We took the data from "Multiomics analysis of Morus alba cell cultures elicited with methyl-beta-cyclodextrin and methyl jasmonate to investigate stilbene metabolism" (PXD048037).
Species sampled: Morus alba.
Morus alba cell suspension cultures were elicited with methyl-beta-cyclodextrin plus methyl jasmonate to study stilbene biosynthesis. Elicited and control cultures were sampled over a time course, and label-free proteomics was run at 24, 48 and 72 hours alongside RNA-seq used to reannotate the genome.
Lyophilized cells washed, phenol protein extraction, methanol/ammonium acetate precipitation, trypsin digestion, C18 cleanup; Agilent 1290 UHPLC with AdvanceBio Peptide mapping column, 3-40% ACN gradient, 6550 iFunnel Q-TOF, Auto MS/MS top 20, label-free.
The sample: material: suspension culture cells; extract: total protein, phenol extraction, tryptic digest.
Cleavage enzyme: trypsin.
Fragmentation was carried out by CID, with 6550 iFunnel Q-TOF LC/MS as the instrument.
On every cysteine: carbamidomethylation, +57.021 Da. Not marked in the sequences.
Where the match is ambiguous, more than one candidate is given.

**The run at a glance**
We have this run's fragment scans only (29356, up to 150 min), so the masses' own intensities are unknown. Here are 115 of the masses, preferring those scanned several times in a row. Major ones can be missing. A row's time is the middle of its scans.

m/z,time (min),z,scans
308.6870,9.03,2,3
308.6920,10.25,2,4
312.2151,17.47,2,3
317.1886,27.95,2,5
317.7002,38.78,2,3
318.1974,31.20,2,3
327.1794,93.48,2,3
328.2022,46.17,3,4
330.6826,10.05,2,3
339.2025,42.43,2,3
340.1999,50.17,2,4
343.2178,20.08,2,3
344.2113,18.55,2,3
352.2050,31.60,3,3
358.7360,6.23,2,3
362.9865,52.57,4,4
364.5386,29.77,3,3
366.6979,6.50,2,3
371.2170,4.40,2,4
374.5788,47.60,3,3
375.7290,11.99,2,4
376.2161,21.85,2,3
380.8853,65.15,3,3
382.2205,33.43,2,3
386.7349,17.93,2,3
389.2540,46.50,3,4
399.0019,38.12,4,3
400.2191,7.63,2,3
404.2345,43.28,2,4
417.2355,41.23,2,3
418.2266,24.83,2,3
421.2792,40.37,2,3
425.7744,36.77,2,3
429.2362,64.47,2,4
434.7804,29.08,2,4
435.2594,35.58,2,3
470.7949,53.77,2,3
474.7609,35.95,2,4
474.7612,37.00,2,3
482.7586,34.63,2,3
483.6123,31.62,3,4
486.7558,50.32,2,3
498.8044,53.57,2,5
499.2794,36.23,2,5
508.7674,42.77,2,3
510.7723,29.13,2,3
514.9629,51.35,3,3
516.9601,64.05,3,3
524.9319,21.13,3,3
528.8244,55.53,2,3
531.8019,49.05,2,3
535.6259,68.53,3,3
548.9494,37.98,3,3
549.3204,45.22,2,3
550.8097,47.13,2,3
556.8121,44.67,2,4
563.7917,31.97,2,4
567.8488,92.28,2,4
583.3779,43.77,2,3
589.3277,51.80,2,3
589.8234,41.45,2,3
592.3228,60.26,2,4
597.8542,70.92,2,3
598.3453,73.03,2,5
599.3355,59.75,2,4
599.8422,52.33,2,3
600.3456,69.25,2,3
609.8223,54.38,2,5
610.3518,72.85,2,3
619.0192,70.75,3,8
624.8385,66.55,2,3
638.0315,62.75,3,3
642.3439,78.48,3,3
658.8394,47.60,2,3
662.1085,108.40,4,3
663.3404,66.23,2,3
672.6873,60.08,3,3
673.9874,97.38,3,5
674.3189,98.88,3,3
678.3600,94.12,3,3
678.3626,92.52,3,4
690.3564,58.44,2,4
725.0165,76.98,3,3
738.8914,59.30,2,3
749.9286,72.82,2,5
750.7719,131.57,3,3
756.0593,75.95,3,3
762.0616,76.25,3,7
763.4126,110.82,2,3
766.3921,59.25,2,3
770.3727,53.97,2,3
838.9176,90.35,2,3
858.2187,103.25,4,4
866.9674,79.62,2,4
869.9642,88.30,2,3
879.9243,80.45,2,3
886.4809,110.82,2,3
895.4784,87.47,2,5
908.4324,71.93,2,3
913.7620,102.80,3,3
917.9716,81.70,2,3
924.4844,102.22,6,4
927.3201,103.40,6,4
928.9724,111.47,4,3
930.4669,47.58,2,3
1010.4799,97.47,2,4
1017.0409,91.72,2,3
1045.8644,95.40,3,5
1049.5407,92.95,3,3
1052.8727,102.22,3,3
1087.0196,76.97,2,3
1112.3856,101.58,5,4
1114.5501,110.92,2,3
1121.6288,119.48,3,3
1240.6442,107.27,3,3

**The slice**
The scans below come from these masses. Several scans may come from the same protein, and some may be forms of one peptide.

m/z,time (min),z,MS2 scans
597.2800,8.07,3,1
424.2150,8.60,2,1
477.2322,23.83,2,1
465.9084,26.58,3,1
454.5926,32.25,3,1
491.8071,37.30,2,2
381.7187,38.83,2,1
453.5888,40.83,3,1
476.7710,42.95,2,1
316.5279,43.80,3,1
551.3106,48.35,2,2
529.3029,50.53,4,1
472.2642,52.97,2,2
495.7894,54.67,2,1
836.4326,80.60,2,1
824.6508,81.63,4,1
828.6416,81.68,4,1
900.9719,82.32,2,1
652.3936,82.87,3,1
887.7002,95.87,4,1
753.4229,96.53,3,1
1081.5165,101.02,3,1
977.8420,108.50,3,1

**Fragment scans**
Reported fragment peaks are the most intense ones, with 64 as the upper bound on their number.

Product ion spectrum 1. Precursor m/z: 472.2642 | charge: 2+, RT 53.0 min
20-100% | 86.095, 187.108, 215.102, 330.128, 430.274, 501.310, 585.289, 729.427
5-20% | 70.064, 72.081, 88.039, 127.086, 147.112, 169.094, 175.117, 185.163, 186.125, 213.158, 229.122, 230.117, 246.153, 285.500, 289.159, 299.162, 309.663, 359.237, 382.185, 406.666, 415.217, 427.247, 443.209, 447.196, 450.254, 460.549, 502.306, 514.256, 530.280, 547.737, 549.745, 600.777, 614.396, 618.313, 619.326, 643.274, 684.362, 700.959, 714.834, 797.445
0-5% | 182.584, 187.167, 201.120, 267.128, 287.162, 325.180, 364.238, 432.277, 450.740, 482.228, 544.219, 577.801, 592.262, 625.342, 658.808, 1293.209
Hits:
1. DVDLAALAR (confidence 99%)
What each peak is: y1 175.12, y2 246.15, y3 359.24, y4 430.27, y5 501.31, y6 614.40, y7 729.43, b2 215.10, b3 330.13, b4 443.21, b5 514.26, b6 585.29, a1 88.04, a2 187.11, a4 415.22, V immonium 72.08, L/I immonium 86.10

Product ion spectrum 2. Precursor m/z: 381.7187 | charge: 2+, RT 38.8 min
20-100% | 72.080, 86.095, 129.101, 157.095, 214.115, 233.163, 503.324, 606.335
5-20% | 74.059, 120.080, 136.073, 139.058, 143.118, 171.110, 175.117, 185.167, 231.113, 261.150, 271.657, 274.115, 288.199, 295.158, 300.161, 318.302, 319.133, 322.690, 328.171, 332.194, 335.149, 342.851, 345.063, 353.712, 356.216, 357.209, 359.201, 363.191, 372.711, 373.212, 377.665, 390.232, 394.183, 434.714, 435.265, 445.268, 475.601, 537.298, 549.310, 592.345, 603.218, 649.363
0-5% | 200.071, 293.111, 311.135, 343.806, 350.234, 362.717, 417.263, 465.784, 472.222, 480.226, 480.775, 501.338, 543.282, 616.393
Hits:
1. GVGNFLR (confidence 98%)
What each peak is: y1 175.12, y2 288.20, y3 435.27, y4 549.31, b2 157.10, b3 214.12, y5-NH3^2 295.16, b4-NH3 311.14, a2 129.10, parent-H2O^2 372.71, V immonium 72.08, L/I immonium 86.10, F immonium 120.08

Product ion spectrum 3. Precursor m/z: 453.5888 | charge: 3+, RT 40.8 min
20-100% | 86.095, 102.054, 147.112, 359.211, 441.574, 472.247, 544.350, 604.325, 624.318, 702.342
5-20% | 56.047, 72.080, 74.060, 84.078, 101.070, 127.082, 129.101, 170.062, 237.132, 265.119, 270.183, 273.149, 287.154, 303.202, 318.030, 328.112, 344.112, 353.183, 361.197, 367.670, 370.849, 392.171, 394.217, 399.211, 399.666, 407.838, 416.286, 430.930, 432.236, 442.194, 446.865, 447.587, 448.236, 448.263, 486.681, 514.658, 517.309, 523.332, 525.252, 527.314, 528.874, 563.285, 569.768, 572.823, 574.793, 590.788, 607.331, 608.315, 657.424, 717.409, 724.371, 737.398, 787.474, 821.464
Hits:
1. TRDVTELQIGVK (confidence 90%)
What each peak is: y1 147.11, y1^2 74.06, y3 303.20, y4 416.29, y5 544.35, y6 657.42, b4 472.25, b5^2 287.15, b6 702.34, y1-H2O 129.10, y5-NH3 527.31, b7-H2O^2 399.21, parent-H2O^3 447.59, internal-IGV 270.18, V immonium 72.08, L/I immonium 86.10, Q immonium 101.07, E immonium 102.05

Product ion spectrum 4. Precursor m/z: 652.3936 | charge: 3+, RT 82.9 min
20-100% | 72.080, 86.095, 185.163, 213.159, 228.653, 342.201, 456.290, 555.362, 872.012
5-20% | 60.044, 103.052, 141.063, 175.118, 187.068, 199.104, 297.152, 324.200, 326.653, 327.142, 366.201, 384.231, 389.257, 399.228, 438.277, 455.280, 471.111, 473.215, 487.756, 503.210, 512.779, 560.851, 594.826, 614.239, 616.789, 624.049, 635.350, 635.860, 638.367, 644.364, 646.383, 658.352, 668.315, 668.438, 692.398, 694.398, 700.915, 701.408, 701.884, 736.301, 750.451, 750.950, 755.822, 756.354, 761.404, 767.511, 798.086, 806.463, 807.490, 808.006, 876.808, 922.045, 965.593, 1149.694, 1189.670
Hits:
1. LVELLTHPSPTVLVPALR (confidence 99%)
What each peak is: y1 175.12, y4 456.29, y4^2 228.65, y5 555.36, y6 668.44, y7 767.51, y11 1149.69, y13^2 694.40, y14^2 750.95, y15^2 807.49, y16^2 872.01, b2 213.16, b3 342.20, b4 455.28, b7 806.46, b11^2 594.83, b12^2 644.36, b13^2 700.92, b14^2 750.45, a2 185.16, parent-H2O^3 646.38, S immonium 60.04, V immonium 72.08, L/I immonium 86.10

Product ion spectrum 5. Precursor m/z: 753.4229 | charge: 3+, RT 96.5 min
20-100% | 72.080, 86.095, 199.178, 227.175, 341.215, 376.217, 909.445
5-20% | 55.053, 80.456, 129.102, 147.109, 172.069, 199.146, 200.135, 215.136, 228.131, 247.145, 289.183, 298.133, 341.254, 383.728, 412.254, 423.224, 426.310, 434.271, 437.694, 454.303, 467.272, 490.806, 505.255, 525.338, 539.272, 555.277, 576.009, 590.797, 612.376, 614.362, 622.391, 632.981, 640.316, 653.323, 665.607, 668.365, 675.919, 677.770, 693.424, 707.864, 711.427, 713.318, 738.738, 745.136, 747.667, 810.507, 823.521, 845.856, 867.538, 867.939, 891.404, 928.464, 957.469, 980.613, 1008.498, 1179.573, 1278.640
Hits:
1. IINIASVVGLVGNVGQANYSAAK (confidence 99%)
What each peak is: y3 289.18, y4 376.22, y5 539.27, y6 653.32, y9 909.45, y10 1008.50, y12 1179.57, y13 1278.64, b2 227.18, b3 341.22, b4 454.30, b5 525.34, b6 612.38, b7 711.43, b8 810.51, b9 867.54, b10 980.61, y1-H2O 129.10, b7-H2O 693.42, a2 199.18, internal-GN 172.07, internal-INIA 412.25, V immonium 72.08, L/I immonium 86.10

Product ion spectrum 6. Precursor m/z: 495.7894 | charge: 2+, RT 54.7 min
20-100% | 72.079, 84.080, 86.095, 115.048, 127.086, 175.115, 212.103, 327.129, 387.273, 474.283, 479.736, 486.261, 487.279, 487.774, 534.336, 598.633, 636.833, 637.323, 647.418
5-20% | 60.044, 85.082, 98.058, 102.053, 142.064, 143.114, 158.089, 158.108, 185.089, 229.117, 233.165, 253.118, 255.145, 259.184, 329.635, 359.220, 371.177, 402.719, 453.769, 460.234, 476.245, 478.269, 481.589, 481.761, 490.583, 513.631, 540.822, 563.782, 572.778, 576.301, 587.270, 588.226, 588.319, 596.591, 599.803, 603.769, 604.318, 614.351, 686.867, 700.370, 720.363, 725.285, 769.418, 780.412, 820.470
Hits:
1. K(carb)GDLFLVR (confidence 25%)
2. (carb)-KGDLFLVR (confidence 5%)
3. another sequence or form (confidence 70%)
The peaks do not settle the modification site.
What each peak is, assuming the first: y3 387.27, y4 534.34, y5 647.42, b5 604.32, b2-NH3 212.10, b3-NH3 327.13, b6-NH3 700.37, parent-NH3^2 487.28, V immonium 72.08, L/I immonium 86.10

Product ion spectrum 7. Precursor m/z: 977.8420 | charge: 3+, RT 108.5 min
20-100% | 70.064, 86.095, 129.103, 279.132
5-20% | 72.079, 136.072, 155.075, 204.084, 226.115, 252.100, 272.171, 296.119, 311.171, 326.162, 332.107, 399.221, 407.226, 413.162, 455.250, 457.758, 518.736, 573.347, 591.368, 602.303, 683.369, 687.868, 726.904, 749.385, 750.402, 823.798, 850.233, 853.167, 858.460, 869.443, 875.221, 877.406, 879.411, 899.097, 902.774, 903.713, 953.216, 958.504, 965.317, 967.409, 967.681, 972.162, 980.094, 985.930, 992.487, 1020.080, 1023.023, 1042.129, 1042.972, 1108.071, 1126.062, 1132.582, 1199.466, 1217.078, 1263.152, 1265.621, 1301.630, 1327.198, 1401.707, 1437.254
Hits:
1. QVHILPIDDTIEGVTGNLFDAYLKPY (confidence 90%)
What each peak is: y2 279.13, y3 407.23, y5 683.37, y7 869.44, y12 1401.71, b5 591.37, b10 1132.58, b12^2 687.87, b18^2 958.50, b23^2 1263.15, b24^2 1327.20, b5-H2O 573.35, b19-H2O^2 1023.02, parent-NH3^3 972.16, internal-DDT 332.11, internal-IEGV 399.22, P immonium 70.06, V immonium 72.08, L/I immonium 86.10

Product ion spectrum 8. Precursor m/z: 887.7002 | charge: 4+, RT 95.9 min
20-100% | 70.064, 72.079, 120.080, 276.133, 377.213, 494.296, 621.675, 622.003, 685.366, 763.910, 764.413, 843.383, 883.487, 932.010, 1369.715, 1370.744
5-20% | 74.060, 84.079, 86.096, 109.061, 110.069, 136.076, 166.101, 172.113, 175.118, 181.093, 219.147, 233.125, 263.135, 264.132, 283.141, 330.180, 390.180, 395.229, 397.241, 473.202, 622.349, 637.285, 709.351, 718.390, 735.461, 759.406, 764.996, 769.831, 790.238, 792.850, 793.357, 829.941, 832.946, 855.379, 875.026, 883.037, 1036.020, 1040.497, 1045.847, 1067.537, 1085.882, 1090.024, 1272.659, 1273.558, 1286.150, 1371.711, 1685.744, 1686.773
Hits:
1. FQNPEEHPFFPDVTPPSLVPPYDYPLVLHR (confidence 90%)
What each peak is: y1 175.12, y10 1272.66, y11 1369.72, y11^2 685.37, y15^2 883.49, y16^2 932.01, y16^3 621.68, b2 276.13, b3 390.18, b10 1273.56, b10^2 637.29, b13^2 792.85, b14 1685.74, b14^2 843.38, b18^2 1040.50, b19^2 1090.02, internal-VTPP 395.23, internal-PSLV 397.24, internal-PPYD 473.20, internal-PPSLV 494.30, P immonium 70.06, V immonium 72.08, T immonium 74.06, L/I immonium 86.10, H immonium 110.07, F immonium 120.08, Y immonium 136.08, b13^2 M+1 793.36

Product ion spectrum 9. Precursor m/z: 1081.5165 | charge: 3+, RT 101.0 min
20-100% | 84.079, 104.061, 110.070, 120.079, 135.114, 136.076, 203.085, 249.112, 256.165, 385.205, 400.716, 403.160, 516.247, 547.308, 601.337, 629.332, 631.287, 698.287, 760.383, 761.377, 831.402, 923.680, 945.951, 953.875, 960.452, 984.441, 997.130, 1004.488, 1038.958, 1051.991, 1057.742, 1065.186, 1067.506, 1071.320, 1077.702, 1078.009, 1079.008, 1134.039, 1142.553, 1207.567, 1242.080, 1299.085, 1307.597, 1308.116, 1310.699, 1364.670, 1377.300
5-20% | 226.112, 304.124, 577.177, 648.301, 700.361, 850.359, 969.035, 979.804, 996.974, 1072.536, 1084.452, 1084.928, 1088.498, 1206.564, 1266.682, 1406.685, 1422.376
Hits:
1. LAAMEIMAEQFPGAFAGYSLQVMESHQASK (confidence 90%)
What each peak is: y19^2 1004.49, y20^2 1078.01, y22^2 1206.56, y23^2 1242.08, y24^2 1307.60, b3 256.17, b5 516.25, b6 629.33, b7 760.38, b8 831.40, b9 960.45, b10 1088.50, y24-NH3^2 1299.09, a6 601.34, internal-AAME 403.16, K-NH3 immonium 84.08, H immonium 110.07, F immonium 120.08, Y immonium 136.08

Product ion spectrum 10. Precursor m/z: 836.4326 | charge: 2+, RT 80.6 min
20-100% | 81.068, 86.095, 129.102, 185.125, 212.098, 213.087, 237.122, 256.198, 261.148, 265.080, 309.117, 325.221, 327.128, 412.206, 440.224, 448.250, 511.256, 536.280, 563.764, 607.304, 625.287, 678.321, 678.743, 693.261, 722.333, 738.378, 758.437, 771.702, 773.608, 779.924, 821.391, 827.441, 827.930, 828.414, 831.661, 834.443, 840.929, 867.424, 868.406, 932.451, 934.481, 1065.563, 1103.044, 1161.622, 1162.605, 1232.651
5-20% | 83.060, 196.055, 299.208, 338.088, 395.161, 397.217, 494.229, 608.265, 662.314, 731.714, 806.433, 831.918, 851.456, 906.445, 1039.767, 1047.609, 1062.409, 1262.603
Hits:
1. NPDLANLLVDPEFSK (confidence 99%)
What each peak is: y5 607.30, y6 722.33, y7 821.39, y8 934.48, y10 1161.62, y11 1232.65, b3 327.13, b5 511.26, b6 625.29, b7 738.38, b8 851.46, b10 1065.56, b11 1162.61, y1-H2O 129.10, b3-H2O 309.12, b5-NH3 494.23, b6-NH3 608.27, b8-NH3 834.44, parent-H2O^2 827.44, parent-NH3^2 827.93, internal-PD 213.09, L/I immonium 86.10

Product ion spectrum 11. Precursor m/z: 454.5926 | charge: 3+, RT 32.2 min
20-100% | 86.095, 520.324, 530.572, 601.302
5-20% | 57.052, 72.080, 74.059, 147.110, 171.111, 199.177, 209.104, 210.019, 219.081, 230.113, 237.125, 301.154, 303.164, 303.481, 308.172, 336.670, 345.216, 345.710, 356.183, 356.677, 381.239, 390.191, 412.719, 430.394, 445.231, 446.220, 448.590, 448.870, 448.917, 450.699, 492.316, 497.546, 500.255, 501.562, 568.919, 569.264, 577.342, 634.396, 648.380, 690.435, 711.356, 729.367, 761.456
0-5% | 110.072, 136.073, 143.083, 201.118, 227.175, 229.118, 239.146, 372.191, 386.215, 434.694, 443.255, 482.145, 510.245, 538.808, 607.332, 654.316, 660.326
Hits:
1. AHVIVIGATNRPN (confidence 99%)
What each peak is: y2 230.11, y3 386.22, y4 500.26, y5 601.30, y5^2 301.15, y6^2 336.67, y7 729.37, y11^2 577.34, b2 209.10, b3 308.17, b5 520.32, b7 690.44, b8 761.46, b8^2 381.24, y7-H2O 711.36, y7-H2O^2 356.18, y7-NH3^2 356.68, y8-H2O^2 412.72, parent-H2O^3 448.59, parent-NH3^3 448.92, V immonium 72.08, T immonium 74.06, L/I immonium 86.10, H immonium 110.07

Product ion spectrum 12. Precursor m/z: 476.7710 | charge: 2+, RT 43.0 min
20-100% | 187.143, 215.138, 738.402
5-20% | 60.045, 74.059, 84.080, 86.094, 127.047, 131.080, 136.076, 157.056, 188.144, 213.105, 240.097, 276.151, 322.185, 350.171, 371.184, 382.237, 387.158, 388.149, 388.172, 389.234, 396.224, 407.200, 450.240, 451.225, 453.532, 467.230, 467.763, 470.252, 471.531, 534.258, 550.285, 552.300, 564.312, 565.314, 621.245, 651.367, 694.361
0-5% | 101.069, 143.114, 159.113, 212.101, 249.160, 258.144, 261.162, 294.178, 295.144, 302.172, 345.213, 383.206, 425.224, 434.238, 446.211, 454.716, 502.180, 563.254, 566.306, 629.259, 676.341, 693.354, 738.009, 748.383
Hits:
1. TLSVYLEK (confidence 98%)
What each peak is: y2 276.15, y3 389.23, y4 552.30, y5 651.37, y6 738.40, b2 215.14, b3 302.17, b5 564.31, y2-H2O 258.14, a1 74.06, a2 187.14, parent-H2O^2 467.76, internal-SVY 350.17, S immonium 60.05, K-NH3 immonium 84.08, L/I immonium 86.09, Y immonium 136.08, a2 M+1 188.14

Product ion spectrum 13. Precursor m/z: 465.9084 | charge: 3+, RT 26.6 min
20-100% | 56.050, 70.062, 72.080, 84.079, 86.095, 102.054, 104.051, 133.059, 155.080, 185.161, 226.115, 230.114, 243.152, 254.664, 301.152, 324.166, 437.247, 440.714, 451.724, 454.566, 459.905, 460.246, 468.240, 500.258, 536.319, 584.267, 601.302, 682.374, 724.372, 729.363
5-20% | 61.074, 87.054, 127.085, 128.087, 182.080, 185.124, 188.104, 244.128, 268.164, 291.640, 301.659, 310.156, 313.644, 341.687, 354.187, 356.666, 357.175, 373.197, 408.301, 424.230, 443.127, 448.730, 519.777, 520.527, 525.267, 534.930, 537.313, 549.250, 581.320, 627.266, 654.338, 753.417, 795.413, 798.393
Hits:
1. SHVIVMGATNRPN (confidence 99%)
What each peak is: y1 133.06, y2 230.11, y4 500.26, y5 601.30, y5^2 301.15, y7 729.36, b3 324.17, b4 437.25, b5 536.32, b7 724.37, b8 795.41, b9^2 448.73, y5-NH3 584.27, y6-H2O 654.34, y7-NH3^2 356.67, parent-H2O^3 459.91, P immonium 70.06, V immonium 72.08, L/I immonium 86.10, N immonium 87.05, M immonium 104.05

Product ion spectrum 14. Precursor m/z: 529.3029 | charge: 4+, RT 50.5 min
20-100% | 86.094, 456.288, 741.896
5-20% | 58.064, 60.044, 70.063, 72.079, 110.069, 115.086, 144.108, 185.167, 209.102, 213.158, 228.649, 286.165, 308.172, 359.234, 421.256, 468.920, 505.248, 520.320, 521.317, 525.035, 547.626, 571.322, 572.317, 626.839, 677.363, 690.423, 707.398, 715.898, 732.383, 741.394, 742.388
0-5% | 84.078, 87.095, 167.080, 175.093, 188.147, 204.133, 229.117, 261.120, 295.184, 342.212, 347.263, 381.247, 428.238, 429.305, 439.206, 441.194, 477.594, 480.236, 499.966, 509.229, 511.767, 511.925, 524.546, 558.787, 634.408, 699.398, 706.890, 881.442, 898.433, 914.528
Relative to scan 11, the neutral mass is about 752.43 Da heavier. The peaks in common include scan 11's b2, b3, b5 and b7. Moved by the same mass, divided by the ion's charge: that scan's y5^2 to 677.36 (y12^2 here).
Hits:
1. AHVIVIGATNRPNSIDPALR (confidence 99%)
What each peak is: y3 359.23, y4 456.29, y4^2 228.65, y5 571.32, y5^2 286.17, y11^2 626.84, y12^2 677.36, y14^2 741.39, b2 209.10, b3 308.17, b4 421.26, b5 520.32, b7 690.42, b14^2 715.90, b14^3 477.59, y3-NH3 342.21, y14-H2O^2 732.38, b14-H2O^2 706.89, parent-NH3^4 525.04, internal-VI 213.16, internal-ID 229.12, S immonium 60.04, P immonium 70.06, V immonium 72.08, L/I immonium 86.09, H immonium 110.07, y14^2 M+1 741.90

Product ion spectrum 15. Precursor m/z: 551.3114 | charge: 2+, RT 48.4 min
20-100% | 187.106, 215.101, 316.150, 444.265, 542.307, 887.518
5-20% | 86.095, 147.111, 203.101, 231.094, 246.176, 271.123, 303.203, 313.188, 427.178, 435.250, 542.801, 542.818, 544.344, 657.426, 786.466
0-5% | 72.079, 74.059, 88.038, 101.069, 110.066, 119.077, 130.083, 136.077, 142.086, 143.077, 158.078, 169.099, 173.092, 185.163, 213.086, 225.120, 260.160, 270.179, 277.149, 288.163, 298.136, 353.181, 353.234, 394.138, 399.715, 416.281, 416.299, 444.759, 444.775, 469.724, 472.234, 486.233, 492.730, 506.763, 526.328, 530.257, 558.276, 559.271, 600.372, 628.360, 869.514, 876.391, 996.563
Relative to scan 3, the neutral mass is about 257.14 Da lighter. Recurring here: that scan's y1, y3, y4, y5 and y6.
Hits:
1. DVTELQIGVK (confidence 99%)
What each peak is: y1 147.11, y3 303.20, y4 416.28, y5 544.34, y6 657.43, y7 786.47, y8 887.52, y8^2 444.27, b2 215.10, b3 316.15, b5 558.28, y8-H2O 869.51, y8-H2O^2 435.25, b3-H2O 298.14, b4-H2O 427.18, a1 88.04, a2 187.11, parent-H2O^2 542.31, parent-NH3^2 542.80, internal-IGV 270.18, V immonium 72.08, T immonium 74.06, L/I immonium 86.10, Q immonium 101.07

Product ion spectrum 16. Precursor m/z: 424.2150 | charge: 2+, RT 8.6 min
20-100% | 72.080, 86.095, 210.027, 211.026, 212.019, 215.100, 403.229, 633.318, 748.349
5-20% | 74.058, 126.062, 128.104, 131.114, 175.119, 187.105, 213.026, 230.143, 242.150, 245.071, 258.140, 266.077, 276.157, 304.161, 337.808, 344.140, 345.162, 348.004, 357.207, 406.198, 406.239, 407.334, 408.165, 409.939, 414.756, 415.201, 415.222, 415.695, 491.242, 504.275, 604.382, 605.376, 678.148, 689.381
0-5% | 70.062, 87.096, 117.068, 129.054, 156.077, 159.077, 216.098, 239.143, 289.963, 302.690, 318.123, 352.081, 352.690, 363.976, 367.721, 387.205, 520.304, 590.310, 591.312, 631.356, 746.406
Hits:
1. VDETVER (confidence 90%)
What each peak is: y1 175.12, y2 304.16, y3 403.23, y4 504.28, y5 633.32, y6 748.35, b2 215.10, b3 344.14, a2 187.11, parent-H2O^2 415.20, parent-NH3^2 415.70, V immonium 72.08

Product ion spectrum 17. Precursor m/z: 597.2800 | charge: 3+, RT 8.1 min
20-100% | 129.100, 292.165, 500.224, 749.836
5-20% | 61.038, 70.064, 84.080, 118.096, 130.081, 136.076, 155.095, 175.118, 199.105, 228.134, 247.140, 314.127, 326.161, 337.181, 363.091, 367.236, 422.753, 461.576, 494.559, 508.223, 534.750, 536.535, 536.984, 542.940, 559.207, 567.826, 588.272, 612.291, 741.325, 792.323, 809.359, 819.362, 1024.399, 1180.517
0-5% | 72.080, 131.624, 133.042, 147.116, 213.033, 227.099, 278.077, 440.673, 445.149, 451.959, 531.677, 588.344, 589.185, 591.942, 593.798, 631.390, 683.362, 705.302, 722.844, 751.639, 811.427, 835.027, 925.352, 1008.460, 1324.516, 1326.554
Hits:
1. YKPESCDVQAHKGDR (confidence 90%)
What each peak is: y1 175.12, y6 683.36, y7 811.43, y13^2 749.84, y13^3 500.22, b2 292.17, b7^2 440.67, y13-NH3^2 741.33, b5-NH3 588.27, P immonium 70.06, V immonium 72.08, K-NH3 immonium 84.08, C(cam) immonium 133.04, Y immonium 136.08

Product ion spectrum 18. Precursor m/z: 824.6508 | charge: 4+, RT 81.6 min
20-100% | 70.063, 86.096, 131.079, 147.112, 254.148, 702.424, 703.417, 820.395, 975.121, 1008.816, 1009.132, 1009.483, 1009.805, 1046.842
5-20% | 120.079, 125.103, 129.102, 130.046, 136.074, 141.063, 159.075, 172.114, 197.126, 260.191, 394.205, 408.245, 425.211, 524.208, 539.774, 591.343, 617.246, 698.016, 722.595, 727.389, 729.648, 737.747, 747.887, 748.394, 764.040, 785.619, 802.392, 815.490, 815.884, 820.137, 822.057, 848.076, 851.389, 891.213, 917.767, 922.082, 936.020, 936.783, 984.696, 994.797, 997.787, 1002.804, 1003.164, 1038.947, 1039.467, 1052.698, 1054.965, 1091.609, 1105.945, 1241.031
Hits:
1. GTLTDGTVFDSSYDRNDPIQFELGTGQVIK and a sodium ion in place of a proton (+21.982 Da), position not fixed by the fragments (confidence 40%)
2. another sequence or form (confidence 60%)
What each peak is: y1 147.11, y2 260.19, y7 702.42, y8 815.49, y8^2 408.25, y10 1091.61, y24^3 917.77, y25^3 936.78, y26^3 975.12, y27^3 1008.82, b2 159.08, b19^2 1038.95, b22^2 1241.03, y1-H2O 129.10, b2-H2O 141.06, b3-H2O 254.15, a2 131.08, parent-H2O^4 820.14, parent-NH3^4 820.40, P immonium 70.06, L/I immonium 86.10, F immonium 120.08, Y immonium 136.07

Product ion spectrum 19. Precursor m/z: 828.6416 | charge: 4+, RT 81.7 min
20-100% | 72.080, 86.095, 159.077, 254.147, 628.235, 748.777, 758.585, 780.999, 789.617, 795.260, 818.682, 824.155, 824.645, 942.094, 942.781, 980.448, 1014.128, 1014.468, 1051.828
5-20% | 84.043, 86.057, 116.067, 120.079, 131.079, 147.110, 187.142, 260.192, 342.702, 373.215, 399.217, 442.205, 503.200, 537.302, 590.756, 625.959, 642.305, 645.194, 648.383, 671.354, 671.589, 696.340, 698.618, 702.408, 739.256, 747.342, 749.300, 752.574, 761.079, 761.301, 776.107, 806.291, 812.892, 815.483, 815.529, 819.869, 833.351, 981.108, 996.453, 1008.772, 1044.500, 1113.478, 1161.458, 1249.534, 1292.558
Hits:
1. GTLTDGTVFDSSYDRNDPIQFELGTGQVIK plus a calcium ion in place of two protons (+37.947 Da), site not determined (confidence 25%)
2. another sequence or form (confidence 75%)
What each peak is: y1 147.11, y2 260.19, y7 702.41, y8 815.48, y26^3 980.45, y27^3 1014.13, y28^3 1051.83, b2 159.08, b4 373.22, y7-H2O^2 342.70, y10-H2O^2 537.30, b3-H2O 254.15, a2 131.08, V immonium 72.08, E-H2O immonium 84.04, L/I immonium 86.10, F immonium 120.08, y27^3 M+1 1014.47

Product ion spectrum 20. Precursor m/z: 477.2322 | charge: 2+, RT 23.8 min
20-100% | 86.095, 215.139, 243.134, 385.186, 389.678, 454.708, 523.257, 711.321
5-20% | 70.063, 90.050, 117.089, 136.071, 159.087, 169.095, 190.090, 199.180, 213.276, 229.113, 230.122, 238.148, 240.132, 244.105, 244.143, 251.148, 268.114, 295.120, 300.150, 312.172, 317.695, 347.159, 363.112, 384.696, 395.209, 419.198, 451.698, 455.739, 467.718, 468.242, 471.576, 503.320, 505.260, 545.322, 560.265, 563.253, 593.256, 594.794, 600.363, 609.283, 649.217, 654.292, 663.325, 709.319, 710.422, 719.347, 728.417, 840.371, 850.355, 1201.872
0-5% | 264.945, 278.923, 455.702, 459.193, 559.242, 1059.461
Hits:
1. LEGMQYGR (confidence 99%)
What each peak is: y3 395.21, y4 523.26, y5 654.29, y6 711.32, y7 840.37, b2 243.13, b3 300.15, b5 559.24, a2 215.14, L/I immonium 86.10

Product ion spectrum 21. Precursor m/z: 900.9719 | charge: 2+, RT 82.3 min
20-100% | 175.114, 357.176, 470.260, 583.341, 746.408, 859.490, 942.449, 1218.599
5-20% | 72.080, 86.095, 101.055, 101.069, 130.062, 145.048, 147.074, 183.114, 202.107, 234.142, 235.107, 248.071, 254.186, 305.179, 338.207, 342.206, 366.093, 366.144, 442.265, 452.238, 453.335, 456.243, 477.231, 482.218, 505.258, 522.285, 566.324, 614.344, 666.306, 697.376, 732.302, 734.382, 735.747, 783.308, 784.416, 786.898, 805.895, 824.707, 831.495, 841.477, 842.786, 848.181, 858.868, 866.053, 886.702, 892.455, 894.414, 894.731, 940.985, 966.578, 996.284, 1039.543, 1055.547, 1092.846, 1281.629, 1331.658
Hits:
1. LDQLIYIPLPDEESR (confidence 90%)
What each peak is: y6 732.30, y8 942.45, y9 1055.55, y10 1218.60, b3 357.18, b4 470.26, b5 583.34, b6 746.41, b7 859.49, b5-NH3 566.32, b7-H2O 841.48, a4 442.27, a7 831.50, parent-NH3^2 892.46, L/I immonium 86.10

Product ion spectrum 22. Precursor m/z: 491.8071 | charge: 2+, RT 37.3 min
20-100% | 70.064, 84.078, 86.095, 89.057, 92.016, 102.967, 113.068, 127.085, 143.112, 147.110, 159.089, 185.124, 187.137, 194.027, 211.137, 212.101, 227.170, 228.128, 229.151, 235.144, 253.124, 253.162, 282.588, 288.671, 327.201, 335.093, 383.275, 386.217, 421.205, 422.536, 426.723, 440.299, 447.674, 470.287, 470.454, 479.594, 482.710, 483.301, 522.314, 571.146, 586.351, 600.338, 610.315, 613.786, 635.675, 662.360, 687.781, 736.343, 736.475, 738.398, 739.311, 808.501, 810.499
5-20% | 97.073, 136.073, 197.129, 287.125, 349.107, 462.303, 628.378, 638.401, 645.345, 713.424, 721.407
Hits: unknown

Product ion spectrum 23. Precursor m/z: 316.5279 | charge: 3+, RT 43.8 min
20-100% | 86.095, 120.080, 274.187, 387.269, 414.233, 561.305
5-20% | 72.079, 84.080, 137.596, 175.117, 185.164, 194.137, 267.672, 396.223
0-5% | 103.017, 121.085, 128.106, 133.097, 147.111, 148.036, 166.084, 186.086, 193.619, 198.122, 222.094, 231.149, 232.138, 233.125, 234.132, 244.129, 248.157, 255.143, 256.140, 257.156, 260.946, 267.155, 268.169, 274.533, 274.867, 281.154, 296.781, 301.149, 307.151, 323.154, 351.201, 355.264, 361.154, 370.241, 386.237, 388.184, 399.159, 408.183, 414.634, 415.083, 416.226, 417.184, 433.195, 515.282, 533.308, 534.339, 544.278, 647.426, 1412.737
Hits:
1. KGDLFLVR (confidence 98%)
What each peak is: y1 175.12, y2 274.19, y2^2 137.60, y3 387.27, y3^2 194.14, y4 534.34, y4^2 267.67, y5 647.43, b3 301.15, b4 414.23, b5 561.31, b5^2 281.15, y3-NH3 370.24, b4-H2O 396.22, b5-NH3 544.28, a4 386.24, a5 533.31, V immonium 72.08, K-NH3 immonium 84.08, L/I immonium 86.10, F immonium 120.08

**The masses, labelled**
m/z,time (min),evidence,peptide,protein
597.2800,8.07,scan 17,YKPESCDVQAHKGDR,peptidylprolyl isomerase (W9RP68)
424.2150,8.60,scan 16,VDETVER,"6-phosphogluconate dehydrogenase, decarboxylating (W9QZ41)"
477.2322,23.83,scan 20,LEGMQYGR,NADH dehydrogenase [ubiquinone] 1 alpha subcomplex subunit 12 (W9QKF5)
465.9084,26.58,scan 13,SHVIVMGATNRPN,a variant or close relative of Cell division cycle protein 48-like protein (W9RWY6)
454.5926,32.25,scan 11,AHVIVIGATNRPN,Cell division cycle protein 48-like protein (W9RWY6)
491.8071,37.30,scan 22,unknown,-
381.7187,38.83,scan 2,GVGNFLR,NADH dehydrogenase [ubiquinone] 1 alpha subcomplex subunit 12 (W9QKF5)
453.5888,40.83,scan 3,TRDVTELQIGVK,peptidylprolyl isomerase (W9RP68)
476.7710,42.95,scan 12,TLSVYLEK,"6-phosphogluconate dehydrogenase, decarboxylating (W9QZ41)"
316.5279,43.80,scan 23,KGDLFLVR,Cell division cycle protein 48-like protein (W9RWY6)
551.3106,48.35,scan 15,DVTELQIGVK,peptidylprolyl isomerase (W9RP68)
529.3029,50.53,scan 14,AHVIVIGATNRPNSIDPALR,Cell division cycle protein 48-like protein (W9RWY6)
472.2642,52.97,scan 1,DVDLAALAR,a variant or close relative of Cell division cycle protein 48-like protein (W9RWY6)
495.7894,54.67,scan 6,K(carb)GDLFLVR (only a guess),"Cell division cycle protein 48-like protein (W9RWY6), if the peptide is right"
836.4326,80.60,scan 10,NPDLANLLVDPEFSK,"6-phosphogluconate dehydrogenase, decarboxylating (W9QZ41)"
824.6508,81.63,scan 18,GTLTDGTVFDSSYDRNDPIQFELGTGQVIK + a sodium ion in place of a proton (+21.982 Da) (site open) (only a guess),"peptidylprolyl isomerase (W9RP68), if the peptide is right"
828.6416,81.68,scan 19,GTLTDGTVFDSSYDRNDPIQFELGTGQVIK with a calcium ion in place of two protons (+37.947 Da); the site is not settled (only a guess),"peptidylprolyl isomerase (W9RP68), if the peptide is right"
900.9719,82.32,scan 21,LDQLIYIPLPDEESR,Cell division cycle protein 48-like protein (W9RWY6)
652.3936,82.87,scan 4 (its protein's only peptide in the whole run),LVELLTHPSPTVLVPALR,Importin subunit alpha (W9R2W6) (rests on one peptide)
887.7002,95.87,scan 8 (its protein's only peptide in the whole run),FQNPEEHPFFPDVTPPSLVPPYDYPLVLHR,Chorismate mutase (W9RED2) (rests on one peptide)
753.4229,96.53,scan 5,IINIASVVGLVGNVGQANYSAAK,3-oxoacyl-[acyl-carrier-protein] reductase (W9RTD1)
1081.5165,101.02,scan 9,LAAMEIMAEQFPGAFAGYSLQVMESHQASK,4-hydroxy-tetrahydrodipicolinate reductase (W9QQT4)
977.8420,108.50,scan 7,QVHILPIDDTIEGVTGNLFDAYLKPY,a variant or close relative of Cell division cycle protein 48-like protein (W9RWY6)

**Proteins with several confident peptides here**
- Scans 1, 7, 11, 13, 14, 21 and 23: 7 peptides of Cell division cycle protein 48-like protein (L484_024355, W9RWY6, Morus notabilis) or of its close relatives. Scan 6 may belong here too.
- Scans 2 and 20: 2 peptides of NADH dehydrogenase [ubiquinone] 1 alpha subcomplex subunit 12 (L484_019693, W9QKF5, Morus notabilis). These scans cover residues 223-229 and 271-278 of its 366 residues.
- Scans 3, 15 and 17: 3 peptides of peptidylprolyl isomerase (L484_015820, W9RP68, Morus notabilis). These scans cover residues 26-52 of its 152 residues. Scans 18 and 19 may belong here too.
- Scans 10, 12 and 16: 3 peptides of 6-phosphogluconate dehydrogenase, decarboxylating (L484_026532, W9QZ41, Morus notabilis). These scans cover residues 40-46, 90-97 and 391-405 of its 485 residues.